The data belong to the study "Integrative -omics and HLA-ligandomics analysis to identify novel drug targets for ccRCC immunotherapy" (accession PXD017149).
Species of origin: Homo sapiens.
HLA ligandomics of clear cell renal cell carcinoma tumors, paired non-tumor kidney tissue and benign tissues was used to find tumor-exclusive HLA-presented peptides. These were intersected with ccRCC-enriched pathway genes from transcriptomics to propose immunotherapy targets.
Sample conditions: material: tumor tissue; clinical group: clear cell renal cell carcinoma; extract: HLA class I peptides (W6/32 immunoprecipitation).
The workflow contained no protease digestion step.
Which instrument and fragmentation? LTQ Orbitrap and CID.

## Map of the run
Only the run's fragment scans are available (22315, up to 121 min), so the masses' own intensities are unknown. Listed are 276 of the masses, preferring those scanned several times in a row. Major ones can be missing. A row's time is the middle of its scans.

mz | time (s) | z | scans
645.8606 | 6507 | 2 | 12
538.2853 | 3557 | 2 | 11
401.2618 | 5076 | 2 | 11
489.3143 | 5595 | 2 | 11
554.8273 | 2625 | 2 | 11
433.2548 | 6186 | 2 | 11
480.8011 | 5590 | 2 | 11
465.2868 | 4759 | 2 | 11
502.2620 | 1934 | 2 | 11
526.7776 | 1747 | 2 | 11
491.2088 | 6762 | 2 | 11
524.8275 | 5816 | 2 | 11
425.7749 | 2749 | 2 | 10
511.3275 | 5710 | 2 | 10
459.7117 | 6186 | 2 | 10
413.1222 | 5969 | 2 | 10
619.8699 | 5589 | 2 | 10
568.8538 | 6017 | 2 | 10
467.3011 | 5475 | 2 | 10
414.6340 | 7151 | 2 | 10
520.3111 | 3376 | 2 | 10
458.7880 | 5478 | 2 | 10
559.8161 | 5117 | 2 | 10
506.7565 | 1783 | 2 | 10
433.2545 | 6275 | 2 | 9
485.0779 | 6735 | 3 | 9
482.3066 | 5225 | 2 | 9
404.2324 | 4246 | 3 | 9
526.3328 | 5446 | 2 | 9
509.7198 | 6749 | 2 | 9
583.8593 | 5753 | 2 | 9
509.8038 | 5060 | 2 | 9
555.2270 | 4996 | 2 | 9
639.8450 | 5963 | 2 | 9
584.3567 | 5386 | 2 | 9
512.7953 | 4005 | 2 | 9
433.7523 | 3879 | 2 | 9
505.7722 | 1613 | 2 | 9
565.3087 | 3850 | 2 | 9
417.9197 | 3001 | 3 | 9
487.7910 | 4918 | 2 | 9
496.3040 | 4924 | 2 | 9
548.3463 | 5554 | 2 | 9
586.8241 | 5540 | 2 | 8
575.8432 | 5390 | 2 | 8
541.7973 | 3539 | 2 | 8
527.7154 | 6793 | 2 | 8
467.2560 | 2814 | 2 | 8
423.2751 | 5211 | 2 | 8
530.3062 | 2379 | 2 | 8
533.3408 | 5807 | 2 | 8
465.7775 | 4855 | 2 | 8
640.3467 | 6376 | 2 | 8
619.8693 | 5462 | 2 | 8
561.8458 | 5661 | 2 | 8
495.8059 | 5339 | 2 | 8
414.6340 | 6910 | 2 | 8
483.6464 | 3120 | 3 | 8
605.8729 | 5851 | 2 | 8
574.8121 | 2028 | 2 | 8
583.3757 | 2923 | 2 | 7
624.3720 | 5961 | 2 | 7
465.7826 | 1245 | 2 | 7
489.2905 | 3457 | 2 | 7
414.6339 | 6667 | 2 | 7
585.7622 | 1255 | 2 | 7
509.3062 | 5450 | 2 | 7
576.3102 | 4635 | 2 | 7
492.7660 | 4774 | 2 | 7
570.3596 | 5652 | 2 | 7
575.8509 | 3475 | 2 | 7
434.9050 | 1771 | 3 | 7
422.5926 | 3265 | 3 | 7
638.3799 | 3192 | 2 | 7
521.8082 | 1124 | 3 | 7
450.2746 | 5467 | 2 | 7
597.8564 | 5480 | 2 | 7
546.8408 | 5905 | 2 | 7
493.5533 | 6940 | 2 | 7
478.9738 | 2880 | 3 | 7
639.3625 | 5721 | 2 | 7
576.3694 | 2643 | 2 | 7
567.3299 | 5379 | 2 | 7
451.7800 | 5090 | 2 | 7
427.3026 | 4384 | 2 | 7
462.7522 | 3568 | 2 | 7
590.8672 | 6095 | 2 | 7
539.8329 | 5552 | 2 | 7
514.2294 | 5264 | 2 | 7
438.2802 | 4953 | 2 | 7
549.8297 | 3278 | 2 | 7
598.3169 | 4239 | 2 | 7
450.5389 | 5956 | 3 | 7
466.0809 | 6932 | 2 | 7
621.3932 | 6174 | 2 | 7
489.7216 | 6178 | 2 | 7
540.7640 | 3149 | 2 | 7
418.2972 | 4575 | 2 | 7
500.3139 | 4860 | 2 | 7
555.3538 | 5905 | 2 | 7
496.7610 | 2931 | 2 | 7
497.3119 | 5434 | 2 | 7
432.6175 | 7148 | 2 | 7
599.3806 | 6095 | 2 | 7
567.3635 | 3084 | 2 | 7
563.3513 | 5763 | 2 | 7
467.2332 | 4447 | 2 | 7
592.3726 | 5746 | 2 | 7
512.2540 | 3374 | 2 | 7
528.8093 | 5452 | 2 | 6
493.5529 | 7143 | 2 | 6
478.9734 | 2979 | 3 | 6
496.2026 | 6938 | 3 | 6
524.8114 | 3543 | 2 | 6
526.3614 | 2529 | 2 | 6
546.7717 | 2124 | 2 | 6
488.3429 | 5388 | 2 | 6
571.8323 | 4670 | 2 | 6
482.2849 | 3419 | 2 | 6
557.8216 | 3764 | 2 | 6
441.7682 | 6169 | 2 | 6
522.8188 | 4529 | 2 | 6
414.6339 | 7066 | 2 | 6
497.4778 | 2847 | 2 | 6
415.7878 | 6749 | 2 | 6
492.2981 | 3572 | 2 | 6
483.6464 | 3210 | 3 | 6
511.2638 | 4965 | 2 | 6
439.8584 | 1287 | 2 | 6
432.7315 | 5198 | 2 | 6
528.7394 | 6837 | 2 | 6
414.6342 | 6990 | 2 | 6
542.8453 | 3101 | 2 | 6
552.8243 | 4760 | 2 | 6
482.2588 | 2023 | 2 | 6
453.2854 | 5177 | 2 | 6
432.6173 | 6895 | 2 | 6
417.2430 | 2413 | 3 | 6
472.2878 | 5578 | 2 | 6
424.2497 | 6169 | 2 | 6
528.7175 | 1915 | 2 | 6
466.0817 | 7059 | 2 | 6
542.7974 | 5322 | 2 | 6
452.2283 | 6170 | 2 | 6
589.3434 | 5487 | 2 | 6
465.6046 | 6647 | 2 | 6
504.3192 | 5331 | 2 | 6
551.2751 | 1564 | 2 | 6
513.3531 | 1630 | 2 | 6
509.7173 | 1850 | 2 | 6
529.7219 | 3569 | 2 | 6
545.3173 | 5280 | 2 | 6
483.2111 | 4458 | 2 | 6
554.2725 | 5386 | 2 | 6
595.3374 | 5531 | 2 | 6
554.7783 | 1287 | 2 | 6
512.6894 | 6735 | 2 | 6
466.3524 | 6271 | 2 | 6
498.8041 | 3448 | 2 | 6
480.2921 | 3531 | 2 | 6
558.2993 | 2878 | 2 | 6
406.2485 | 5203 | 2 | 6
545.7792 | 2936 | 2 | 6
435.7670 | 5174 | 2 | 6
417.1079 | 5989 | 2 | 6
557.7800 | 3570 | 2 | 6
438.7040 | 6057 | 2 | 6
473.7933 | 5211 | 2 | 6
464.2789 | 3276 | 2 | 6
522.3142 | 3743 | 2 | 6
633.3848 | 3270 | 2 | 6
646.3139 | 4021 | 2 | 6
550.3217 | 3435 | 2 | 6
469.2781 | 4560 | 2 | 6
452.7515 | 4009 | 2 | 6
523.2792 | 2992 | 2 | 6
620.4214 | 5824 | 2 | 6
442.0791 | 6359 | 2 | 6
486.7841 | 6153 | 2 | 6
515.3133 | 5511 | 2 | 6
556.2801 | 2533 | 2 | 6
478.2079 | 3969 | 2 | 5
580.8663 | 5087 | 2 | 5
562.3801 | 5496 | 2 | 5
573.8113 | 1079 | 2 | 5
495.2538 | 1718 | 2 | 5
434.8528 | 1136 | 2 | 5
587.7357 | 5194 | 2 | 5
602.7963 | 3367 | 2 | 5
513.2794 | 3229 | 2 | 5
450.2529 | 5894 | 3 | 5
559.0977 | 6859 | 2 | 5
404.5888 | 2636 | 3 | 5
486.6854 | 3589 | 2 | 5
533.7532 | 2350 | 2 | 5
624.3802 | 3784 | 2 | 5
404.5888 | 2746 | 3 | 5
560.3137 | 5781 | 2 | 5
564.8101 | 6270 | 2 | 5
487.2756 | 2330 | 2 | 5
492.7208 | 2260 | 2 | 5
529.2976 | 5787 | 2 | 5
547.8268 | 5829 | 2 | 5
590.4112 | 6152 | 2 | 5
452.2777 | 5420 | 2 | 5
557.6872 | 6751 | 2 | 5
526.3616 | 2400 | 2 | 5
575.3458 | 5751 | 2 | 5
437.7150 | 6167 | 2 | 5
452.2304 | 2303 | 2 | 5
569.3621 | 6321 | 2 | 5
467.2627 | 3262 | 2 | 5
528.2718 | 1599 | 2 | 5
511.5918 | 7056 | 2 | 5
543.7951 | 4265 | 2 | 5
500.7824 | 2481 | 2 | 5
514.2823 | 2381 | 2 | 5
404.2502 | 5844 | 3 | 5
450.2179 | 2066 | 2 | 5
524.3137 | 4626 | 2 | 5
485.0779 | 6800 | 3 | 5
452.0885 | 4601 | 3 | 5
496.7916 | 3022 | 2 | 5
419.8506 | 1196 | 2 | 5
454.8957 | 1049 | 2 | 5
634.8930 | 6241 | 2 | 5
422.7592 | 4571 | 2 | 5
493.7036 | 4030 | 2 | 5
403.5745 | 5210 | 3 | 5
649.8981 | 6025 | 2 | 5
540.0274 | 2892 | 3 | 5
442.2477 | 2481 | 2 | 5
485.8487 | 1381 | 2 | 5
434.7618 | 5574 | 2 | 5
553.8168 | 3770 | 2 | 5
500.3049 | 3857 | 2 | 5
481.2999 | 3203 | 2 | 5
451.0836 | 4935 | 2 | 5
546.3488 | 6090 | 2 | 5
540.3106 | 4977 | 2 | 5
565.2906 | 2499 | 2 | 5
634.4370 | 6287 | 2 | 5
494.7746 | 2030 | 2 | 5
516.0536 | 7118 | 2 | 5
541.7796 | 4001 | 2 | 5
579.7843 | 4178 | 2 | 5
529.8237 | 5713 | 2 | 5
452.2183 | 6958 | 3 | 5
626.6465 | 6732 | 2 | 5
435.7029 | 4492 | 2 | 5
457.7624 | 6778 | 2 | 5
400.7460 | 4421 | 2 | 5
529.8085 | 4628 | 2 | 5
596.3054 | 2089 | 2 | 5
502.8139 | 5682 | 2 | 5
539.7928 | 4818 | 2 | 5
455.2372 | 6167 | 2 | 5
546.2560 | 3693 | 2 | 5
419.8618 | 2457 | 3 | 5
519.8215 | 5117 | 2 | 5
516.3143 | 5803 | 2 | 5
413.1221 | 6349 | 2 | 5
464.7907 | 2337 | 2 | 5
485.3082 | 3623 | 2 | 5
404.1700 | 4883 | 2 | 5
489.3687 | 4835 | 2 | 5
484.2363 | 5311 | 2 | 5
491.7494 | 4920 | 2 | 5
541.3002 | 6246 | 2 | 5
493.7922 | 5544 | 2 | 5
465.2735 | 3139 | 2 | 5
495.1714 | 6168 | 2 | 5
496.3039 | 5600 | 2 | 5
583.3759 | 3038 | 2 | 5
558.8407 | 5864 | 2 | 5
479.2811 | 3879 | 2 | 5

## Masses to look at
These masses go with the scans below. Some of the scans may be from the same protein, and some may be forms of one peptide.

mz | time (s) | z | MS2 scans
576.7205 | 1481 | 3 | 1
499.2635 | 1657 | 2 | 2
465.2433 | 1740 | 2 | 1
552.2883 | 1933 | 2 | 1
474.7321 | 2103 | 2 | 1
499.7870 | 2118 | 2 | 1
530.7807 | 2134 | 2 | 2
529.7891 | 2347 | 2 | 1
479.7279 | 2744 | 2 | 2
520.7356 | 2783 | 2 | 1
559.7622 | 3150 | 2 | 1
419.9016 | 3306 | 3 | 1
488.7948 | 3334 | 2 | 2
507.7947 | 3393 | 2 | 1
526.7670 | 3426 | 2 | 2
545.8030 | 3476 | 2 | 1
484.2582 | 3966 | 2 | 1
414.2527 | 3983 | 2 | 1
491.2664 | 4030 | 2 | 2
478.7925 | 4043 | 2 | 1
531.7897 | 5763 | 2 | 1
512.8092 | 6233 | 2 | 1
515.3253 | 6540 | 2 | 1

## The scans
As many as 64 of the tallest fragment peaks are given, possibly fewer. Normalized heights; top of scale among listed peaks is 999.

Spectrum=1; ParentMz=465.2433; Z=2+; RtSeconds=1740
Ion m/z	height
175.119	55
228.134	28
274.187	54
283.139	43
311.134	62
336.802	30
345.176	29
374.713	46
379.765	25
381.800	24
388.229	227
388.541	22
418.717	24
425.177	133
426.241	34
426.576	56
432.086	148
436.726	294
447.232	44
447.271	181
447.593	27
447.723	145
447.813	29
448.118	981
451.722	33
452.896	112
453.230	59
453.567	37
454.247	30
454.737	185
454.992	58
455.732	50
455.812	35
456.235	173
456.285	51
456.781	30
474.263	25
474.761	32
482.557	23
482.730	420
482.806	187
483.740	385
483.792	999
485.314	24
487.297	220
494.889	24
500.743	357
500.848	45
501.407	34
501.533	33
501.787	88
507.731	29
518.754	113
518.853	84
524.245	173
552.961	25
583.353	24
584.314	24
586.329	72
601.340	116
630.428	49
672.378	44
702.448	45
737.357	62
Peak identities:
ion	m/z
y1+ +R	175.119
y2+ +V	274.187
y3+ +N	388.229
y4+ +V	487.297
y5+ +N	601.340
y6+ +A	672.378
y5-NH3+	584.314
b4-H2O+	311.134
b5-H2O+	425.177
b6-H2O+	524.245
b8-H2O+	737.357
p-H2O++	456.235
Candidate: EGAANVNVR (0.99)
Source protein: Spartin (SPART, Q8N0X7)

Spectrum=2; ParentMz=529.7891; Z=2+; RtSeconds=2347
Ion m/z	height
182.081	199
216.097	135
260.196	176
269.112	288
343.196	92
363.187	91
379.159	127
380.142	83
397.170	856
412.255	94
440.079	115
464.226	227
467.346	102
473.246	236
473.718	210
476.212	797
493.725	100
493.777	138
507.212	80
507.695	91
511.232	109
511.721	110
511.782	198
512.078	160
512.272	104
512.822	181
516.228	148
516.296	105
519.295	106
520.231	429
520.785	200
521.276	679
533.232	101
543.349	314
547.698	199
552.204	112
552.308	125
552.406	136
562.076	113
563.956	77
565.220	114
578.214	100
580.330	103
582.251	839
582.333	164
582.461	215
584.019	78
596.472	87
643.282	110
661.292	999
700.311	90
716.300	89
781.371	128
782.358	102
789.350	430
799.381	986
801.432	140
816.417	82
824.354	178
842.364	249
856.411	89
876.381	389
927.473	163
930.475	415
Peak identities:
ion	m/z
y2+ +KL	260.196
y5+ +PSV	543.349
y7+ +EE	801.432
y8+ +E	930.475
b4+	516.228
b6+ +PS	700.311
b7+ +V	799.381
b8+ +K	927.473
b7-H2O+	781.371
b7-NH3+	782.358
p-H2O++	520.785
p-NH3++	521.276
int PSVK	412.255
Candidate: KEEEPSVKL (0.99)
Source protein: Charged multivesicular body protein 4a (CHMP4A, Q9BY43)
Another precursor seems to contribute: SQPYGQQSY [z=2] - y1+ 182.081, b2+ 216.097, y2+ 269.112, y3+ 397.170, b4+ 476.212, b5+ 533.232, y5+ 582.251, b6+ 661.292, b7+ 789.350, y7+ 842.364, b8+ 876.381

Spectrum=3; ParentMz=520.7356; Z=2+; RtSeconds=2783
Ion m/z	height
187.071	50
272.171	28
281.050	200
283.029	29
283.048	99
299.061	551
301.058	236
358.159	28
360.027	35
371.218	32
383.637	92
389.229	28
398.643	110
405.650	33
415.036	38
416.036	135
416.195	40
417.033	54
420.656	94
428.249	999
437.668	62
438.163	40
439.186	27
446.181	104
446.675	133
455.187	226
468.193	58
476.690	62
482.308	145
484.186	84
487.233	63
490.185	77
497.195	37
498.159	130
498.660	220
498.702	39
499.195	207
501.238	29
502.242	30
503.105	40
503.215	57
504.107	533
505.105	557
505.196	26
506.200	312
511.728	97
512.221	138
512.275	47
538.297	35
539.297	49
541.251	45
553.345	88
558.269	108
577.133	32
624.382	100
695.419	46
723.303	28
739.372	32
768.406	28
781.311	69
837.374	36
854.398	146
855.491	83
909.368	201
Peak identities:
ion	m/z
y6+	739.372
y7+ +D	854.398
b2+ +GE	187.071
b7+	781.311
b8+ +Q	909.368
b8++	455.187
y7-NH3+	837.374
b8-H2O++	446.181
b8-NH3++	446.675
p-H2O++	511.728
p-NH3++	512.221
Candidate: GEDNDHLQL (0.99)
Source protein: E3 ubiquitin-protein ligase Praja-2 (PJA2, O43164)

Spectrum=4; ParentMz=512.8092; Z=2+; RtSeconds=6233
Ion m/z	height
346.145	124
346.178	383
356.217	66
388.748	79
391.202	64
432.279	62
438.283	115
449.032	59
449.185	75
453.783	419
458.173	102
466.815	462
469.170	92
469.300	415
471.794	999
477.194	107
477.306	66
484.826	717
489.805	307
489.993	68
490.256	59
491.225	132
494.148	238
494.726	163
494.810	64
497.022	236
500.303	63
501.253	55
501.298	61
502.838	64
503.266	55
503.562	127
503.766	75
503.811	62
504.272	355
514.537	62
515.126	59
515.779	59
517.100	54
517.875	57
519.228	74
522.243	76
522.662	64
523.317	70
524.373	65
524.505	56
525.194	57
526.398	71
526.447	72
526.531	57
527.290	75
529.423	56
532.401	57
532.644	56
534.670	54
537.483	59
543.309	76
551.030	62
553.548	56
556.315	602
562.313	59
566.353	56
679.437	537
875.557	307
Peak identities:
ion	m/z
y3+ +PVM	346.178
y5+ +PL	556.315
b3+ +IEI	356.217
b4+ +L	469.300
b5+ +P	566.353
b6+ +L	679.437
b8+ +PV	875.557
Candidate: IEILPLPVM (0.99)
Source protein: Protein OS-9 (OS9, Q13438)

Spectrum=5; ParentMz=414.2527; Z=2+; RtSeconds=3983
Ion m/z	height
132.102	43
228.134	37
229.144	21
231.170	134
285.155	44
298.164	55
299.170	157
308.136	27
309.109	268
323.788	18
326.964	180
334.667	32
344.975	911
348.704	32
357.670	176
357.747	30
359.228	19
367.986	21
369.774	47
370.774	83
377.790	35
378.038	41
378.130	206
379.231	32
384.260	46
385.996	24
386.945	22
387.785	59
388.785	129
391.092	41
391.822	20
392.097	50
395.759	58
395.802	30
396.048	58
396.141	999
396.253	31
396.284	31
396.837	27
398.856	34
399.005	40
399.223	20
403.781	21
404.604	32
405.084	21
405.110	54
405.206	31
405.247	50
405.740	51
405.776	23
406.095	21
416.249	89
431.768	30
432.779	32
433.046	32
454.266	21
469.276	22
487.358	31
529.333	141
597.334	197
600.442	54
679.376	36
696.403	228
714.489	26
Peak identities:
ion	m/z
y1+ +L	132.102
y2+ +V	231.170
y3+ +Q	359.228
y4+ +G	416.249
y5+ +L	529.333
b3+ +VAQ	299.170
b5+ +LG	469.276
b6+ +Q	597.334
b7+ +V	696.403
y4-NH3+	399.223
b7-NH3+	679.376
p-H2O++	405.247
p-NH3++	405.740
int GQV	285.155
Candidate: VAQLGQVL (0.98)
Source protein: Exocyst complex component 3-like protein 2 (EXOC3L2, Q2M3D2)

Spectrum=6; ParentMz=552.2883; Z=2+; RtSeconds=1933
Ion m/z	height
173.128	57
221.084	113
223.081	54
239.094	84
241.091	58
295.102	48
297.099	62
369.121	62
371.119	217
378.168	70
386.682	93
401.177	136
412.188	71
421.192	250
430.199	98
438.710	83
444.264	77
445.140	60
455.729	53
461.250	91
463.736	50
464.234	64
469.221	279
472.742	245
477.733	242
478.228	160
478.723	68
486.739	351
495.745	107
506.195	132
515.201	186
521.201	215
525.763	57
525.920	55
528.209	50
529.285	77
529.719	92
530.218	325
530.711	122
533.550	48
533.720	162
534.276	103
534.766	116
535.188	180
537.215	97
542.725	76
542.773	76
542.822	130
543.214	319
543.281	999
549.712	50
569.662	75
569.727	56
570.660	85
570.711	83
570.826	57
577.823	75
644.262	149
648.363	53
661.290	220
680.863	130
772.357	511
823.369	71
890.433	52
Peak identities:
ion	m/z
b3+ +RED	401.177
b4+ +E	530.218
b5+ +N	644.262
b6+ +K	772.357
b6++	386.682
b7++ +S	430.199
b8++ +I	486.739
b6-NH3++	378.168
b7-H2O++	421.192
b8-H2O++	477.733
b8-NH3++	478.228
p-H2O++	543.281
Candidate: REDENKSIL (0.99)
Source protein: Transmembrane protein 106A (TMEM106A, Q96A25)

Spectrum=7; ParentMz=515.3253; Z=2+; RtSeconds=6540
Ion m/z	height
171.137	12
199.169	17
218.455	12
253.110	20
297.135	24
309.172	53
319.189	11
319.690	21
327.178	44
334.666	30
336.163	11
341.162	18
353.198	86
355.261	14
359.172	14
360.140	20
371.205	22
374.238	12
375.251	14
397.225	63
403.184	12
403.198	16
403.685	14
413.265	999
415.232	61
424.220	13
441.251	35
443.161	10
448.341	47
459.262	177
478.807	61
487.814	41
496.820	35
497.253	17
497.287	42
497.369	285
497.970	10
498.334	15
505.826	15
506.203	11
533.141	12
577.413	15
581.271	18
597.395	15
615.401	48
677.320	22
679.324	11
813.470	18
Peak identities: -
Candidate: unassigned

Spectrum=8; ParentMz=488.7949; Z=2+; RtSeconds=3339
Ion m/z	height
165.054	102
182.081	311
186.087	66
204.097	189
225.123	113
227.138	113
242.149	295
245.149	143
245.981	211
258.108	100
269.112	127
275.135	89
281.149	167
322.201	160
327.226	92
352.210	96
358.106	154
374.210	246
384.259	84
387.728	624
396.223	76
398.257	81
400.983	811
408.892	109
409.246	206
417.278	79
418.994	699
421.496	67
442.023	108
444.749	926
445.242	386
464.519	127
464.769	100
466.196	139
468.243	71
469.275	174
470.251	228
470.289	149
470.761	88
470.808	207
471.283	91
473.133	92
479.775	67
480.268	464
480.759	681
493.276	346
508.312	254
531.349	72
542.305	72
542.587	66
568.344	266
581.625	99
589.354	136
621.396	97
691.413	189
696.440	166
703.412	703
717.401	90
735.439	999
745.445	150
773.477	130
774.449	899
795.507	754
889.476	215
Peak identities:
ion	m/z
y1+ +Y	182.081
y2+ +V	281.149
y3+ +K	409.246
y4+ +V	508.312
y5+ +L	621.396
y6+ +N	735.439
b2+ +IQ	242.149
b4+ +NL	469.275
b5+ +V	568.344
b6+ +K	696.440
b7+ +V	795.507
b7++	398.257
b2-NH3+	225.123
Candidate: IQNLVKVY (0.99)
Source protein: Phospholipid-transporting ATPase ABCA1 (ABCA1, O95477)

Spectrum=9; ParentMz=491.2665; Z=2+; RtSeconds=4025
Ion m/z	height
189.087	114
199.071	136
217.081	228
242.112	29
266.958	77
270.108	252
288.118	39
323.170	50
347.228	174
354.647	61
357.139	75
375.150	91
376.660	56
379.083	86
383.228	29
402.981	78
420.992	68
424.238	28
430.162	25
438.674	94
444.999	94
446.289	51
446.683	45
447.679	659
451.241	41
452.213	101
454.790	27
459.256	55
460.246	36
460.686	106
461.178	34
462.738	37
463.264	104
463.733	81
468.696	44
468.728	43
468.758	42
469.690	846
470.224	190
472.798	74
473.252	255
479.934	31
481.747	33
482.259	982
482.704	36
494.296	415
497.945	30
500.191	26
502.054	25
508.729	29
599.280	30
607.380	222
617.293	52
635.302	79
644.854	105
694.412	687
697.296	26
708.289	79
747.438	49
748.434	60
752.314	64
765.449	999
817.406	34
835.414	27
Peak identities:
ion	m/z
y3+ +SLK	347.228
y4+ +F	494.296
y5+ +I	607.380
y6+ +S	694.412
y7+ +A	765.449
y7++	383.228
b2+ +DT	217.081
b3+ +A	288.118
b4+ +S	375.150
b6+ +IF	635.302
b8+ +SL	835.414
y7-H2O+	747.438
b2-H2O+	199.071
b3-H2O+	270.108
b4-H2O+	357.139
b5-H2O+	470.224
b6-H2O+	617.293
b8-H2O+	817.406
a2+	189.087
p-H2O++	482.259
Candidate: DTASIFSLK (0.99)
Source protein: Cyclin-dependent kinase 18 (CDK18, Q07002)

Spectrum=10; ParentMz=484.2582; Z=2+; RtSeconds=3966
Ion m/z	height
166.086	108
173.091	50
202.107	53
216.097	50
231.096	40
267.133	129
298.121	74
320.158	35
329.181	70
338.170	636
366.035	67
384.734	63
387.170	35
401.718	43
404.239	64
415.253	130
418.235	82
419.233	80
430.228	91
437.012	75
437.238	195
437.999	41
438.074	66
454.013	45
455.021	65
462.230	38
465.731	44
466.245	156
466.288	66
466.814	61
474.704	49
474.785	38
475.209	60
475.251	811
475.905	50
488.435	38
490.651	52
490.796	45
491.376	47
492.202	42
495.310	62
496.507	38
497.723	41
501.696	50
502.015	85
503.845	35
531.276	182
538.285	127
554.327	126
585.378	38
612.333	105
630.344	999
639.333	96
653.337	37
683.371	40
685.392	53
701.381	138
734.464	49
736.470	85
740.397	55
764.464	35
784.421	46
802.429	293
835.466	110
Peak identities:
ion	m/z
y1+ +F	166.086
y2+ +T	267.133
y3+ +A	338.170
y4+ +V	437.238
y5+ +T	538.285
y6+ +T	639.333
b2+ +SQ	216.097
b3+ +I	329.181
b4+ +T	430.228
b5+ +T	531.276
b6+ +V	630.344
b7+ +A	701.381
b8+ +T	802.429
y3-H2O+	320.158
b6-H2O+	612.333
b7-H2O+	683.371
b8-H2O+	784.421
p-H2O++	475.251
int AT	173.091
int ITTV	415.253
Candidate: SQITTVATF (0.99)
Source protein: Di-N-acetylchitobiase (CTBS, Q01459)

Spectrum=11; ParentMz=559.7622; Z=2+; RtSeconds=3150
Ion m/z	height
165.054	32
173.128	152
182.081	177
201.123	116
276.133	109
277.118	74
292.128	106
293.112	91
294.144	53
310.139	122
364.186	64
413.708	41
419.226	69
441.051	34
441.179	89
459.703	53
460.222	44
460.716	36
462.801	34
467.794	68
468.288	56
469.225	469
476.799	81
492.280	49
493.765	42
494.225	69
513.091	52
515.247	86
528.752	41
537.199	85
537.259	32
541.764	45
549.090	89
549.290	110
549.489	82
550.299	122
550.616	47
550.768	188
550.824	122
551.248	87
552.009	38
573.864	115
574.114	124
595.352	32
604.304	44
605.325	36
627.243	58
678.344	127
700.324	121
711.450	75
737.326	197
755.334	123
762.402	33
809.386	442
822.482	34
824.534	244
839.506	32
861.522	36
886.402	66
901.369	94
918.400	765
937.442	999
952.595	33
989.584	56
Peak identities:
ion	m/z
y1+ +Y	182.081
y2+ +Q	310.139
y3+ +M	441.179
y5+ +DA	627.243
y6+ +K	755.334
y7+ +Y	918.400
y7++	459.703
b2+ +SL	201.123
b3+ +Y	364.186
b4+ +K	492.280
b6+ +DA	678.344
b7+ +M	809.386
b8+ +Q	937.442
b8++	469.225
y2-H2O+	292.128
y2-NH3+	293.112
y6-H2O+	737.326
y7-NH3+	901.369
b8-H2O++	460.222
b8-NH3++	460.716
a2+	173.128
p-NH3++	551.248
Candidate: SLYKDAMQY (0.99)
Source protein: Clathrin heavy chain 1 (CLTC, Q00610)

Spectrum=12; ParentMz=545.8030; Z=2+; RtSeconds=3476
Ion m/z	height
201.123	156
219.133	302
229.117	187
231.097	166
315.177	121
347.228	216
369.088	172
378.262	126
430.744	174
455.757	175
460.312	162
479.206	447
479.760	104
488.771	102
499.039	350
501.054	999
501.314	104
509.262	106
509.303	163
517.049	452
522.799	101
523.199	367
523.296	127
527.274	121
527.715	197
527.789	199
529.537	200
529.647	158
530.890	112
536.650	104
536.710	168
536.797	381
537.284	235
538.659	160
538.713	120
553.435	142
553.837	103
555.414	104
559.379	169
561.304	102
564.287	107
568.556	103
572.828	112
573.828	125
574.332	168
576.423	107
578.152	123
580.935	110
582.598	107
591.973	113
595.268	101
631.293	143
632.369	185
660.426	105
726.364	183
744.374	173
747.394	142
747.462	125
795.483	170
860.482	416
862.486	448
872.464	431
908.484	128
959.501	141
Peak identities:
ion	m/z
y2+ +SL	219.133
y3+ +K	347.228
y4+ +L	460.312
y5+ +V	559.379
y6+ +T	660.426
y7+ +S	747.462
y8+ +D	862.486
b2+ +VE	229.117
b6+	631.293
b7+ +L	744.374
b8+ +K	872.464
b9+ +S	959.501
b7-H2O+	726.364
a2+	201.123
p-H2O++	536.797
p-NH3++	537.284
Candidate: VEDSTVLKSL (0.99)
Source protein: FAS-associated factor 1 (FAF1, Q9UNN5)

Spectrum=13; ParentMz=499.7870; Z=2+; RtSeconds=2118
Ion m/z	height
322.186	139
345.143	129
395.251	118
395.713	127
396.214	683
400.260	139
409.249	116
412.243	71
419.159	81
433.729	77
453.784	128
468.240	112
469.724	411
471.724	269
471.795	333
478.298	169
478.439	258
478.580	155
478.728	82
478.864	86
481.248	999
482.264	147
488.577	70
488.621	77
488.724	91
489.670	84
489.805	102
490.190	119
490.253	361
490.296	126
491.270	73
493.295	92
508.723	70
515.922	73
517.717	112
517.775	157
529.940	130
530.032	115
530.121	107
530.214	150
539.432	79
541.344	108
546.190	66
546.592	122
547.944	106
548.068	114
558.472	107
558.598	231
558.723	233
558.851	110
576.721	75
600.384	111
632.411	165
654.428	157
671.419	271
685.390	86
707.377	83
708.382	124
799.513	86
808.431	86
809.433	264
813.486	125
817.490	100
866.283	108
Peak identities:
ion	m/z
y2+ +YY	345.143
y5+ +KVL	685.390
y6+ +K	813.486
b5+	541.344
b6+ +L	654.428
b7+ +Y	817.490
b7++	409.249
p-NH3++	491.270
Candidate: GQKKVLYY (0.90)
Source protein: Ral GTPase-activating protein subunit beta (RALGAPB, Q86X10)

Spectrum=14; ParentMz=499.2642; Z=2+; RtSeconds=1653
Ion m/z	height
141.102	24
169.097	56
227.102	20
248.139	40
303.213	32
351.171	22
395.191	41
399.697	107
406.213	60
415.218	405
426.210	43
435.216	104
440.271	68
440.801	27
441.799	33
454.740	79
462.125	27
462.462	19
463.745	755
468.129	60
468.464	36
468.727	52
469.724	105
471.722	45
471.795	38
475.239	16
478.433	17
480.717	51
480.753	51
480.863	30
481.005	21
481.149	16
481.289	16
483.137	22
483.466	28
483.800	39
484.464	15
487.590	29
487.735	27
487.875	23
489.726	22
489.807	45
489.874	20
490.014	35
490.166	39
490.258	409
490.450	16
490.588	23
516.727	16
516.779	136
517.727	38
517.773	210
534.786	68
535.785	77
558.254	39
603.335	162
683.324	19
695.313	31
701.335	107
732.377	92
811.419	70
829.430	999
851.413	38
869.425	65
Peak identities:
ion	m/z
y2+ +RK	303.213
y3+ +H	440.271
y4+ +Y	603.335
y5+ +E	732.377
y6+ +P	829.430
y6++	415.218
y7++ +P	463.745
b2+ +AP	169.097
b4+ +PE	395.191
b5+ +Y	558.254
b6+ +H	695.313
b7+ +R	851.413
b7++	426.210
y6-H2O+	811.419
y6-H2O++	406.213
y7-H2O++	454.740
b3-H2O+	248.139
a2+	141.102
p-H2O++	490.258
int PE	227.102
int PEYHR	683.324
Candidate: APPEYHRK (0.99)
Source protein: Mortality factor 4-like protein 1 (MORF4L1, Q9UBU8)

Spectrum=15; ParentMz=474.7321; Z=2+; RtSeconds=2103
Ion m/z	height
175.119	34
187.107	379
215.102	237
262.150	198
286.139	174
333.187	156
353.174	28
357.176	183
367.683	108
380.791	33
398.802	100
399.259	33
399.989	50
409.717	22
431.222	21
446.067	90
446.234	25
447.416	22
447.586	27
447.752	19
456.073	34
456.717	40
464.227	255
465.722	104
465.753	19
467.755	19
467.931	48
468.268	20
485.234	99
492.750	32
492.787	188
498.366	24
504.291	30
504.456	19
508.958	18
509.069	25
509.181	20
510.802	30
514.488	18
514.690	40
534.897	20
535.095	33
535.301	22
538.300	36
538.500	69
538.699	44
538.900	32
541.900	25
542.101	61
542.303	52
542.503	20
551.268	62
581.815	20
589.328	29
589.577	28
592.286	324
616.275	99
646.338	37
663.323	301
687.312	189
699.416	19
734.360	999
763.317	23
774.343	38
Peak identities:
ion	m/z
y1+ +R	175.119
y2+ +S	262.150
y3+ +A	333.187
y4+ +M	464.227
b5+	485.234
b6+ +M	616.275
b7+ +A	687.312
b8+ +S	774.343
p-H2O++	465.722
int LEN	357.176
Candidate: AGLENMASR (0.35)
Source protein: Interleukin-1 receptor accessory protein (IL1RAP, Q9NPH3), if the peptide is right

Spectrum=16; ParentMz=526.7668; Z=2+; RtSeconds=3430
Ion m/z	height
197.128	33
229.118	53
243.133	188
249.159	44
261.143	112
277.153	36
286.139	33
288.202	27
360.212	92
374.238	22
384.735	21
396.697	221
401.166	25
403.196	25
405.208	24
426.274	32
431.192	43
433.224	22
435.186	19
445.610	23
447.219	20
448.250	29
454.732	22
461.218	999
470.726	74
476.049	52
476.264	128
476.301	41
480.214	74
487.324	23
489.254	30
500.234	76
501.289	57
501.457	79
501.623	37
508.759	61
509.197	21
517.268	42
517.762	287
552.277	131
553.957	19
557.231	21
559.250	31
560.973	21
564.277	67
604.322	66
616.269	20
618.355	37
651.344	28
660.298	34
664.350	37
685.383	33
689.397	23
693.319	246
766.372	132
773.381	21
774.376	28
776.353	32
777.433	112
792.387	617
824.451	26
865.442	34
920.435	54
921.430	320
Peak identities:
ion	m/z
y2+ +EL	261.143
y3+ +V	360.212
y4+ +E	489.254
b5+	564.277
b6+ +E	693.319
b7+ +V	792.387
b7++	396.697
b8+ +E	921.430
b8++	461.218
y2-H2O+	243.133
b7-H2O+	774.376
p-H2O++	517.762
int PV	197.128
int VE	229.118
Candidate: HETPVEVEL (0.99)
Source protein: Ribosome quality control complex subunit NEMF (NEMF, O60524)

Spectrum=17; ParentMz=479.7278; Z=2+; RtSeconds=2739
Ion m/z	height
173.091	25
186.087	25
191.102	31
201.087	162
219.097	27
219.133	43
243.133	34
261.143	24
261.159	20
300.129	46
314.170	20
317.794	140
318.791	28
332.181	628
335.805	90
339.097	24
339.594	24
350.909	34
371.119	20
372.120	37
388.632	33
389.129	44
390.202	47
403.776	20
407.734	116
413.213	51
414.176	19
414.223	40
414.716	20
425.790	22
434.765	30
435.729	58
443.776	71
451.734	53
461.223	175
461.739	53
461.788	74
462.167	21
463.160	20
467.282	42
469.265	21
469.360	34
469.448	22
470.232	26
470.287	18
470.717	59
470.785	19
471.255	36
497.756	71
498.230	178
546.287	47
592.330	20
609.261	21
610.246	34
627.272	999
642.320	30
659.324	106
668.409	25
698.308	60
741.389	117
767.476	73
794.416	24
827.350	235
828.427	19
Peak identities:
ion	m/z
y2+ +EL	261.143
y3+ +A	332.181
y4+ +E	461.223
y6+ +PT	659.324
b2+ +GQ	186.087
b3+ +N	300.129
b5+ +PT	498.230
b6+ +E	627.272
b7+ +A	698.308
b8+ +E	827.350
y2-H2O+	243.133
y3-H2O+	314.170
b6-H2O+	609.261
b6-NH3+	610.246
a5+	470.232
p-H2O++	470.717
int EA-CO	173.091
int EA	201.087
Candidate: GQNPTEAEL (0.99)
Source protein: Calmodulin-1 (CALM1, P0DP23) (or a close relative)

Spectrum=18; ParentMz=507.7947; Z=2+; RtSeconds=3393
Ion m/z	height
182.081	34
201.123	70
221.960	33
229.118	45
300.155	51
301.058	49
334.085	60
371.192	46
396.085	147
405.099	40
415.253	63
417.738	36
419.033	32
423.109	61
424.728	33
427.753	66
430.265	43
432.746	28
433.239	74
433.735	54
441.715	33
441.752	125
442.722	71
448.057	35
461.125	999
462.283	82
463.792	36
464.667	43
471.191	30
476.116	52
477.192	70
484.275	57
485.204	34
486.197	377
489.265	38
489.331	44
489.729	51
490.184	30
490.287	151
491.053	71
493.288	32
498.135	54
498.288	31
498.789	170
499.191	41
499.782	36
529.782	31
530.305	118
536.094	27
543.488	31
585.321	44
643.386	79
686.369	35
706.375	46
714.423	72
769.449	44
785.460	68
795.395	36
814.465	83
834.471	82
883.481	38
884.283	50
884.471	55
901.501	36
Peak identities:
ion	m/z
y5+	585.321
y6+ +T	686.369
y7+ +K	814.465
y8+ +S	901.501
b2+ +LS	201.123
b4+ +KT	430.265
b7+ +PEL	769.449
b8+ +N	883.481
y2-NH3+	229.118
y8-NH3+	884.471
b8-H2O++	433.239
b8-NH3++	433.735
p-H2O++	498.789
Candidate: LSKTPELNL (0.98)
Source protein: Calnexin (CANX, P27824)

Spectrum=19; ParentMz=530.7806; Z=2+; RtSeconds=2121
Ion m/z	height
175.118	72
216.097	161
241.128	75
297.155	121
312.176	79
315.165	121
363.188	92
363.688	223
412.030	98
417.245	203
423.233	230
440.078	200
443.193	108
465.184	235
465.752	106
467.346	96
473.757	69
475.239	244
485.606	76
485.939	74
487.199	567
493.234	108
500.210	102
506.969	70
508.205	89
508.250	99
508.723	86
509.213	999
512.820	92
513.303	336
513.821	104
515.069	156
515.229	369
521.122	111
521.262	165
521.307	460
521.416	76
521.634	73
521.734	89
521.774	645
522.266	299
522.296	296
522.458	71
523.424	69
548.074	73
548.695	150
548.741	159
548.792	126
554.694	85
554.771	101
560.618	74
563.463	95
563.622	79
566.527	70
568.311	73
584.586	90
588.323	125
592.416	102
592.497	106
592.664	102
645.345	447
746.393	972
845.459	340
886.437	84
Peak identities:
ion	m/z
y1+ +R	175.118
y2+ +H	312.176
y3+ +Y	475.239
y4+ +L	588.323
y5+ +G	645.345
y6+ +T	746.393
y7+ +V	845.459
y7++	423.233
y8++ +T	473.757
b2+ +NT	216.097
b3+ +V	315.165
b8+	886.437
b3-H2O+	297.155
b6-H2O+	568.311
p-H2O++	521.774
p-NH3++	522.266
Candidate: NTVTGLYHR (0.99)
Source protein: T-cell leukemia translocation-altered gene protein (TCTA, P57738)

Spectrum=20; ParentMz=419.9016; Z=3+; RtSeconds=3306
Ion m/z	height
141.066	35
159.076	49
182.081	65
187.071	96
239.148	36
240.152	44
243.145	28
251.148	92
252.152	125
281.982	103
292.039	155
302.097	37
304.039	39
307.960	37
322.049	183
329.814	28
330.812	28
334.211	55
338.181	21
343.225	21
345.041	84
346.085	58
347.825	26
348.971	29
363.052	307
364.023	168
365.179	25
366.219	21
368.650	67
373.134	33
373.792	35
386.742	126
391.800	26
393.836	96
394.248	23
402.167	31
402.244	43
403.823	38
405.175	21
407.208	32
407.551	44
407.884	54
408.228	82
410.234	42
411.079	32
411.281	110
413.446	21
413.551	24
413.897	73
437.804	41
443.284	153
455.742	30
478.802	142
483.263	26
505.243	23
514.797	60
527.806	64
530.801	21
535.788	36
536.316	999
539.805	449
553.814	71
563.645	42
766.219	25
Peak identities:
ion	m/z
y5++	343.225
y6++ +S	386.742
y7++ +L	443.284
y8++ +A	478.802
y9++ +D	536.316
b2+ +GE	187.071
b3+ +D	302.097
b4+ +A	373.134
b7++ +LSR	365.179
y9-NH3++	527.806
a2+	159.076
p-H2O+++	413.897
Candidate: GEDALSRIQRL (0.99)
Source protein: Activating molecule in BECN1-regulated autophagy protein 1 (AMBRA1, Q9C0C7)

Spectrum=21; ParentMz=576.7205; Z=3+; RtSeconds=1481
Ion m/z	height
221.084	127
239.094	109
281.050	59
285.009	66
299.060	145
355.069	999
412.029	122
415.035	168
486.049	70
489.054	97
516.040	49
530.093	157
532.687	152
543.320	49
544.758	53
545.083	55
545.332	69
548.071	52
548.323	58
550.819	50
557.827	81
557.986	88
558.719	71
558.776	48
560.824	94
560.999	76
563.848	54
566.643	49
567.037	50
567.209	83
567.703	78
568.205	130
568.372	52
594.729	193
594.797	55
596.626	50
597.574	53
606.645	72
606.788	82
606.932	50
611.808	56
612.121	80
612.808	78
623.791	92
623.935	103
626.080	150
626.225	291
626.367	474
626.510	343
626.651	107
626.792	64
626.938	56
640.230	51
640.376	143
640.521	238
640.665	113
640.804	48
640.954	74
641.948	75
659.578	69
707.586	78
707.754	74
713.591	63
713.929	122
Peak identities: -
Candidate: unidentified

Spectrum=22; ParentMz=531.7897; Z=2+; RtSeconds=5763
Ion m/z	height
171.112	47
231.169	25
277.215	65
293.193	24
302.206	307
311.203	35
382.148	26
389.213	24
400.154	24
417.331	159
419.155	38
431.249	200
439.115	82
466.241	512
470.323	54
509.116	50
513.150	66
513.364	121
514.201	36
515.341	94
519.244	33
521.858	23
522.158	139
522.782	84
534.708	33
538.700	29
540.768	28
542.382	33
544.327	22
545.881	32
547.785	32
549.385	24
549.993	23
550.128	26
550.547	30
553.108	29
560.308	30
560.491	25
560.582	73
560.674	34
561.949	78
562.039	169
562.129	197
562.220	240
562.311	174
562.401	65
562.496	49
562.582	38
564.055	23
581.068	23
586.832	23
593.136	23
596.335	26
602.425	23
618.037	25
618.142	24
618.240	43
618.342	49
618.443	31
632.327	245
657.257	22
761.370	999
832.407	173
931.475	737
Peak identities:
ion	m/z
y2+ +VL	231.169
y3+ +A	302.206
y4+ +E	431.249
y5+ +L	544.327
b4+	519.244
b5+ +L	632.327
b6+ +E	761.370
b7+ +A	832.407
b8+ +V	931.475
p-H2O++	522.782
int AV	171.112
Candidate: IEEFLEAVL (0.99)
Source protein: Chloride intracellular channel protein 1 (CLIC1, O00299)

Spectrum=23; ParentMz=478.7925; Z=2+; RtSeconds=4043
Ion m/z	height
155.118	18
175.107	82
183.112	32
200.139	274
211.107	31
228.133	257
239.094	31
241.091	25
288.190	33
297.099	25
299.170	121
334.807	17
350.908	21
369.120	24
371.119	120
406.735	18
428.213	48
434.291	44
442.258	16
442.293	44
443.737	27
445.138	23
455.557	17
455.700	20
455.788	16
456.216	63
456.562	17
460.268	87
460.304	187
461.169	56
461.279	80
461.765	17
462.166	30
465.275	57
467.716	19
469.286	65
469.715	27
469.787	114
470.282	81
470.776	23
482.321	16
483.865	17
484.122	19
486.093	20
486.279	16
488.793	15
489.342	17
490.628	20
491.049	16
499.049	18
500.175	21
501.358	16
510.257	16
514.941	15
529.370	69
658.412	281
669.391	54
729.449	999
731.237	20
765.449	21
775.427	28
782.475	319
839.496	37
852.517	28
Peak identities:
ion	m/z
y2+ +GV	175.107
y3+ +I	288.190
y5+ +KL	529.370
y6+ +E	658.412
y7+ +A	729.449
b2+ +NL	228.133
b3+ +A	299.170
b4+ +E	428.213
b6+ +KL	669.391
b7+ +I	782.475
b8+ +G	839.496
b2-NH3+	211.107
b7-NH3+	765.449
a2+	200.139
p-H2O++	469.787
p-NH3++	470.282
Candidate: NLAEKLIGV (0.99)
Source protein: Ral GTPase-activating protein subunit beta (RALGAPB, Q86X10)

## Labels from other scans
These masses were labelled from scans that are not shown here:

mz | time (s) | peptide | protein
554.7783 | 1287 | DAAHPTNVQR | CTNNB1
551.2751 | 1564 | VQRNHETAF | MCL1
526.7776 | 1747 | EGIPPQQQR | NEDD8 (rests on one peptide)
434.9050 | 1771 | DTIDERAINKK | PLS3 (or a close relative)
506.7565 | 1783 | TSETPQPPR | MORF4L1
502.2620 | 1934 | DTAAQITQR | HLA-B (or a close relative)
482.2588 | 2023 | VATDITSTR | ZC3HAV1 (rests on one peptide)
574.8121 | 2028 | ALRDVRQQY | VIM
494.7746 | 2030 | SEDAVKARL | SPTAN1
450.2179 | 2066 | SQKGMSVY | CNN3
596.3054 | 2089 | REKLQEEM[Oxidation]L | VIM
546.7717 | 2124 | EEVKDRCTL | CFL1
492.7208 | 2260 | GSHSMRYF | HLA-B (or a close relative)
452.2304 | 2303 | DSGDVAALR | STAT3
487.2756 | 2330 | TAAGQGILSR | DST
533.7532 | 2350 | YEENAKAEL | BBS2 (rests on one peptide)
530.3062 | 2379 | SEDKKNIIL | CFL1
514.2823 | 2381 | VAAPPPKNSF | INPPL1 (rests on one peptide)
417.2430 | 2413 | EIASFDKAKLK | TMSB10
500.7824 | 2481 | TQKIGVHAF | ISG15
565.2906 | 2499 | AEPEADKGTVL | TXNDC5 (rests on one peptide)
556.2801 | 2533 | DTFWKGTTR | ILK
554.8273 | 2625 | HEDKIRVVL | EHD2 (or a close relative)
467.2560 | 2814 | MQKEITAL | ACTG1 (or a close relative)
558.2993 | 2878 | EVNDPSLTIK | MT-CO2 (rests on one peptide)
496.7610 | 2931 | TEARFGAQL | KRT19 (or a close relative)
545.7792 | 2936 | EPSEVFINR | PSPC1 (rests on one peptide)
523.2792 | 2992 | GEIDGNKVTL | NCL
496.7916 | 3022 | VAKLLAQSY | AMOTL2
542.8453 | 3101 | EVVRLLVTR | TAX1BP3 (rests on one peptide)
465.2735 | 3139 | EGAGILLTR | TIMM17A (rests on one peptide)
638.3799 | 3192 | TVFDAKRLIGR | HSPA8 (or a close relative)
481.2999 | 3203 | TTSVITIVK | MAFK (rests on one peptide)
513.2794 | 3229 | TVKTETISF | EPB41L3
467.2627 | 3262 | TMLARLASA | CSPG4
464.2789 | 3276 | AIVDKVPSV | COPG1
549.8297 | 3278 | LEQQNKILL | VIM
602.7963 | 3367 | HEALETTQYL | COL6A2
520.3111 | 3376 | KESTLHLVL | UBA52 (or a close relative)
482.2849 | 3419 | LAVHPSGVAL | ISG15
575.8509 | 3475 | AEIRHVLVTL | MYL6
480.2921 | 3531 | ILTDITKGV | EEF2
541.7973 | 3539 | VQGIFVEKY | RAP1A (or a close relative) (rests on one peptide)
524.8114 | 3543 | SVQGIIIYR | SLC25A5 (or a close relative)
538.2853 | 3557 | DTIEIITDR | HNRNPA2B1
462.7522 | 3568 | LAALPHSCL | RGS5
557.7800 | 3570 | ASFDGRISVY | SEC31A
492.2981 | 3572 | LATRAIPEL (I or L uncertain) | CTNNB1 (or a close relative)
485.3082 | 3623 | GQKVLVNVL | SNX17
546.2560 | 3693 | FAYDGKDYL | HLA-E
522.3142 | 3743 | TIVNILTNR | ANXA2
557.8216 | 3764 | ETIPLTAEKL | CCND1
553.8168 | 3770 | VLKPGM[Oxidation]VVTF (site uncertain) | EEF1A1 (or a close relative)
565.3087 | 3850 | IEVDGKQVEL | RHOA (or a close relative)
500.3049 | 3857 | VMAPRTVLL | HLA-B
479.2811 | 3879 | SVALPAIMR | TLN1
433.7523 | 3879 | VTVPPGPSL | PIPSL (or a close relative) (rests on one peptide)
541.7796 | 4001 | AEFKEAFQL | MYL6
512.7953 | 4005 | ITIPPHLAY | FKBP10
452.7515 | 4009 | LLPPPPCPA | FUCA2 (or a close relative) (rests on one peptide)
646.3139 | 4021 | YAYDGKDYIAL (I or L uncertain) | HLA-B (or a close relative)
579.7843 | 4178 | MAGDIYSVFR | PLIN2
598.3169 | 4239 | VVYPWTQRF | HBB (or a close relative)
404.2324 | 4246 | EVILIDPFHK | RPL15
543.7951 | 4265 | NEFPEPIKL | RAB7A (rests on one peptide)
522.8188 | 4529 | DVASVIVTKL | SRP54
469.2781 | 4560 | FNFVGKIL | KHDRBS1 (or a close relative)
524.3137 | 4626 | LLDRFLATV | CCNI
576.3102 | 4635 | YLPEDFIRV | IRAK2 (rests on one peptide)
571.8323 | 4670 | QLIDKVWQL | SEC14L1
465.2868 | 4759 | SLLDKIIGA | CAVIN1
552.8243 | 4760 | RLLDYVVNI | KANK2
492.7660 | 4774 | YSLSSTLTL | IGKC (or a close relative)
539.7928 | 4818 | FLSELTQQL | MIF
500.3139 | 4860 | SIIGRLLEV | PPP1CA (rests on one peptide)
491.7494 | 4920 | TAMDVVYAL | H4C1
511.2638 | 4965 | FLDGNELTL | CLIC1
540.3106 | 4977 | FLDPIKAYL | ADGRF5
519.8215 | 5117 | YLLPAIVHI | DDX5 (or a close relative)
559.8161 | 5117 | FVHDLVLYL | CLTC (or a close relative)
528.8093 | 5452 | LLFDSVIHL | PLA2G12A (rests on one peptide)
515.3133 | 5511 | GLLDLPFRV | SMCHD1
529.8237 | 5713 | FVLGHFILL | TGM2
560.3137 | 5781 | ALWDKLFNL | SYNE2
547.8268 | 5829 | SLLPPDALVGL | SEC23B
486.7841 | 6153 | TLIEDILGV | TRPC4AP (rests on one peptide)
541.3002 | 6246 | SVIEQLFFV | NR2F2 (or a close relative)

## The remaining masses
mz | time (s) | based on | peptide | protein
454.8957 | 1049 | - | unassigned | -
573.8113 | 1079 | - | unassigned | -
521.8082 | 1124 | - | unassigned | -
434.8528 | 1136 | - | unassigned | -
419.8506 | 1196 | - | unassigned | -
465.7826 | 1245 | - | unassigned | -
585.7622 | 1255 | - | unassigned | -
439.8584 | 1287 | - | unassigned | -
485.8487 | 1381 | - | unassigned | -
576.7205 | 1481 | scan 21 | unassigned | -
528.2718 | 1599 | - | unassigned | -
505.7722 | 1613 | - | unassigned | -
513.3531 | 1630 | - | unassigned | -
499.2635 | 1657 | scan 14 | APPEYHRK | MORF4L1
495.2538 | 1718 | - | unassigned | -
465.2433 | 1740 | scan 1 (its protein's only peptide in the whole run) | EGAANVNVR | SPART (rests on one peptide)
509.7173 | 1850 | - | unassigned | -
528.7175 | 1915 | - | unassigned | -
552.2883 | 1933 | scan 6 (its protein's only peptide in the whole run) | REDENKSIL | TMEM106A (rests on one peptide)
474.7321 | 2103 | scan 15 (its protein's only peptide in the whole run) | AGLENMASR (only a guess) | IL1RAP, if the peptide is right (rests on one peptide)
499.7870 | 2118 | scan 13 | GQKKVLYY | RALGAPB
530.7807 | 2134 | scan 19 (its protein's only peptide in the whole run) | NTVTGLYHR | TCTA (rests on one peptide)
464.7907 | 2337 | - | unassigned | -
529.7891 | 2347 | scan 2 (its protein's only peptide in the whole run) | KEEEPSVKL | CHMP4A (rests on one peptide)
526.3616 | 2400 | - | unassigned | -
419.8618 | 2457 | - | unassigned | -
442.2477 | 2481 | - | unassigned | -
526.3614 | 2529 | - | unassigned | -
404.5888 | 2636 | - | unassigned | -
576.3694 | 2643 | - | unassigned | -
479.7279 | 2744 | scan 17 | GQNPTEAEL | CALM1 (or a close relative)
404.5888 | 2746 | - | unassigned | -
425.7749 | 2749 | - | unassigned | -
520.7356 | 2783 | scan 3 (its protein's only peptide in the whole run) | GEDNDHLQL | PJA2 (rests on one peptide)
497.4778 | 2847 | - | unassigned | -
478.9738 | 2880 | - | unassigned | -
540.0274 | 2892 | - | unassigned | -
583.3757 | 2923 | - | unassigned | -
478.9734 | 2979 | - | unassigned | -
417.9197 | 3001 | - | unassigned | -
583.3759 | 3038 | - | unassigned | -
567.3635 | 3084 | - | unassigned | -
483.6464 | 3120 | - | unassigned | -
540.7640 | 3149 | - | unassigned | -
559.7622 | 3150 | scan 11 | SLYKDAMQY | CLTC
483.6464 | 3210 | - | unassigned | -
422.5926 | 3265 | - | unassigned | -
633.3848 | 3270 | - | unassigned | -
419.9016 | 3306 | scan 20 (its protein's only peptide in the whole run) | GEDALSRIQRL | AMBRA1 (rests on one peptide)
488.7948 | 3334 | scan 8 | IQNLVKVY | ABCA1
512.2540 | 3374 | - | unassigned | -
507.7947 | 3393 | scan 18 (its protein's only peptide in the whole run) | LSKTPELNL | CANX (rests on one peptide)
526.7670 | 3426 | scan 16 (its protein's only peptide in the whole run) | HETPVEVEL | NEMF (rests on one peptide)
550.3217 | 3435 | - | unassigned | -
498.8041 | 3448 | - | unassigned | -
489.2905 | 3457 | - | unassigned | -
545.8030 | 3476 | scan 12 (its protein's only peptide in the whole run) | VEDSTVLKSL | FAF1 (rests on one peptide)
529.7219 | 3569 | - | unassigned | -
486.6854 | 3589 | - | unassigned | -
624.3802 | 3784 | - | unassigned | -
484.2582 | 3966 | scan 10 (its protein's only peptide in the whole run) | SQITTVATF | CTBS (rests on one peptide)
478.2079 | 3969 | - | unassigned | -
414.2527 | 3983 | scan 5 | VAQLGQVL | EXOC3L2
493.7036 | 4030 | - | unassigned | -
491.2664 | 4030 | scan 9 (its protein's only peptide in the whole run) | DTASIFSLK | CDK18 (rests on one peptide)
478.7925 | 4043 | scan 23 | NLAEKLIGV | RALGAPB
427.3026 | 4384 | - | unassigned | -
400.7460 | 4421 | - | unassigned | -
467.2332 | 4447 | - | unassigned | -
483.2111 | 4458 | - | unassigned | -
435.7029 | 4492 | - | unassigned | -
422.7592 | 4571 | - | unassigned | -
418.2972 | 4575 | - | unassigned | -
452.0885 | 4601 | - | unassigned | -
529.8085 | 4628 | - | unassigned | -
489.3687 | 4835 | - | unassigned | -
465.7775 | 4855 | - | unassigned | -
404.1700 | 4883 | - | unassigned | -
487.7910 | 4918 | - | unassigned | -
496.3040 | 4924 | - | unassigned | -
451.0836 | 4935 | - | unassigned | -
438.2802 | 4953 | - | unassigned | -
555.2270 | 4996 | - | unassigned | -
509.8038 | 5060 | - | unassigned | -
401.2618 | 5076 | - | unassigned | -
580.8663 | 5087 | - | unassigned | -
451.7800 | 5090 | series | likely a PEG-type polymer or detergent, in a series with steps of C2H4O | -
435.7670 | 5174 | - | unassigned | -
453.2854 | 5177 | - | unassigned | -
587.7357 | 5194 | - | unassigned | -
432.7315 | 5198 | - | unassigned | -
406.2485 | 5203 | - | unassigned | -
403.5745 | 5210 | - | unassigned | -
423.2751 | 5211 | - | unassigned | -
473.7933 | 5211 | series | likely a PEG-type polymer or detergent, in a series with steps of C2H4O | -
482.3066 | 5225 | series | likely a PEG-type polymer or detergent, in a series with steps of C2H4O | -
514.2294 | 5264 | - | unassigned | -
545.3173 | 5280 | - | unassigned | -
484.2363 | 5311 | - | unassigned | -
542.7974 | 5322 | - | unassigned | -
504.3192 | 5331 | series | likely a PEG-type polymer or detergent, in a series with steps of C2H4O | -
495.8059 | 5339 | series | likely a PEG-type polymer or detergent, in a series with steps of C2H4O | -
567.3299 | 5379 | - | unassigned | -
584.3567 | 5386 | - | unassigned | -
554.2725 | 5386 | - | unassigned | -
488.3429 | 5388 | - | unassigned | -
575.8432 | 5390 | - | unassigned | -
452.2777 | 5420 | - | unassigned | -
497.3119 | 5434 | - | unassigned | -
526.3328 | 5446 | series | likely a PEG-type polymer or detergent, in a series with steps of C2H4O | -
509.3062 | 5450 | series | likely a PEG-type polymer or detergent, in a series with steps of C2H4O | -
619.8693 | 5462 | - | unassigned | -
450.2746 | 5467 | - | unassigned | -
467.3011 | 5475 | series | likely a PEG-type polymer or detergent, in a series with steps of C2H4O | -
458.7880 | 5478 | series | likely a PEG-type polymer or detergent, in a series with steps of C2H4O | -
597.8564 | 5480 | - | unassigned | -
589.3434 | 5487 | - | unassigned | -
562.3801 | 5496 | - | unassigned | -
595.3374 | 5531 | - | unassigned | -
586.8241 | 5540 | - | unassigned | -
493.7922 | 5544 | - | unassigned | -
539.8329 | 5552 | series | likely a PEG-type polymer or detergent, in a series with steps of C2H4O | -
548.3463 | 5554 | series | likely a PEG-type polymer or detergent, in a series with steps of C2H4O | -
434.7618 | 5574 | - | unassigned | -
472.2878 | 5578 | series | likely a PEG-type polymer or detergent, in a series with steps of C2H4O | -
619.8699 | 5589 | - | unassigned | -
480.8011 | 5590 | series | likely a PEG-type polymer or detergent, in a series with steps of C2H4O | -
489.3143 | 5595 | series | likely a PEG-type polymer or detergent, in a series with steps of C2H4O | -
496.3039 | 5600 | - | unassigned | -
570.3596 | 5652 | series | likely a PEG-type polymer or detergent, in a series with steps of C2H4O | -
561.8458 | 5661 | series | likely a PEG-type polymer or detergent, in a series with steps of C2H4O | -
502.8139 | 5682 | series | likely a PEG-type polymer or detergent, in a series with steps of C2H4O | -
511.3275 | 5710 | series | likely a PEG-type polymer or detergent, in a series with steps of C2H4O | -
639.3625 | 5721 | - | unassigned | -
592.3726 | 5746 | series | likely a PEG-type polymer or detergent, in a series with steps of C2H4O | -
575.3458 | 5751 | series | likely a PEG-type polymer or detergent, in a series with steps of C2H4O | -
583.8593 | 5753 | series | likely a PEG-type polymer or detergent, in a series with steps of C2H4O | -
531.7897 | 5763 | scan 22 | IEEFLEAVL | CLIC1
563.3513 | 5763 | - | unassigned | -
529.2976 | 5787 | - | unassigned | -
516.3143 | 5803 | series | likely a PEG-type polymer or detergent, in a series with steps of C2H4O | -
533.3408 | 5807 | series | likely a PEG-type polymer or detergent, in a series with steps of C2H4O | -
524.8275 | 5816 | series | likely a PEG-type polymer or detergent, in a series with steps of C2H4O | -
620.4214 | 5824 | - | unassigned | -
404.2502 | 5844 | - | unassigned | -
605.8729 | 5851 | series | likely a PEG-type polymer or detergent, in a series with steps of C2H4O | -
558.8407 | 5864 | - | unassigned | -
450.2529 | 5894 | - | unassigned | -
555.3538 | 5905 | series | likely a PEG-type polymer or detergent, in a series with steps of C2H4O | -
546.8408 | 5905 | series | likely a PEG-type polymer or detergent, in a series with steps of C2H4O | -
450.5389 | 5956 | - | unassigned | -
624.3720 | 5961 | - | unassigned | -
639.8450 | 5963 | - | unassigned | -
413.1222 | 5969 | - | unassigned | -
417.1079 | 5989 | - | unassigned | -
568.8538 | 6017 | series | likely a PEG-type polymer or detergent, in a series with steps of C2H4O | -
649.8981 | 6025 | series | likely a PEG-type polymer or detergent, in a series with steps of C2H4O | -
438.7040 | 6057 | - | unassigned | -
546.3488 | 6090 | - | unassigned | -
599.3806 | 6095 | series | likely a PEG-type polymer or detergent, in a series with steps of C2H4O | -
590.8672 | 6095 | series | likely a PEG-type polymer or detergent, in a series with steps of C2H4O | -
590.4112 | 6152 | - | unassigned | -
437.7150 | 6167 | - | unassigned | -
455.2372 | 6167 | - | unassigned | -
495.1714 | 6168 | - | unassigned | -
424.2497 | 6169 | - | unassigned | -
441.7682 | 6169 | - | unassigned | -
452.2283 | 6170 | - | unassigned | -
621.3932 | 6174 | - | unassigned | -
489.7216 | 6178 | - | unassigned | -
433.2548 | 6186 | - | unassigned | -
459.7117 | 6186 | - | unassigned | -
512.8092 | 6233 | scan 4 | IEILPLPVM | OS9
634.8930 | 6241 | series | likely a PEG-type polymer or detergent, in a series with steps of C2H4O | -
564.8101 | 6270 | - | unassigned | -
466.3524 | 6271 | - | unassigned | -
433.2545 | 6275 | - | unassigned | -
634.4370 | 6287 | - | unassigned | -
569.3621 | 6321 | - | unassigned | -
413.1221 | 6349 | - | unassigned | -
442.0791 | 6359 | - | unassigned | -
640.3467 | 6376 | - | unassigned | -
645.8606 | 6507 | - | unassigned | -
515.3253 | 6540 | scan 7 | unassigned | -
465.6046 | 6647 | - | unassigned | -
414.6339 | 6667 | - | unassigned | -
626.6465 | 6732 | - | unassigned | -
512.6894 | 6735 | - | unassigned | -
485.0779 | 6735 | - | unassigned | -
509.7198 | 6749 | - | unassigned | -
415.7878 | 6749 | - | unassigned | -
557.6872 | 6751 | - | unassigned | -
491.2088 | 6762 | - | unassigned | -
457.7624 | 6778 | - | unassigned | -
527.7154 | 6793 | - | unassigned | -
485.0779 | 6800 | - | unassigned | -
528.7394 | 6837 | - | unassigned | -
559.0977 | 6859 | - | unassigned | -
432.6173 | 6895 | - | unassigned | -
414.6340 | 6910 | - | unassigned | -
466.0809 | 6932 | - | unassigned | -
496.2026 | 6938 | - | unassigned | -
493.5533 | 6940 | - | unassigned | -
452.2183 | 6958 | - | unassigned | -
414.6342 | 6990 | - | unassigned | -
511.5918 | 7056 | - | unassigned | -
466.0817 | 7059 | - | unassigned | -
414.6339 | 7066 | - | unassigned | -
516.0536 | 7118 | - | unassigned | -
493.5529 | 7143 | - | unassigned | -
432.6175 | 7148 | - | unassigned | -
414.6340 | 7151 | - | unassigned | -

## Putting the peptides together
- Scans 13 and 23: 2 peptides of Ral GTPase-activating protein subunit beta (RALGAPB, Q86X10). These scans cover residues 190-198 and 1247-1254 of its 1494 residues.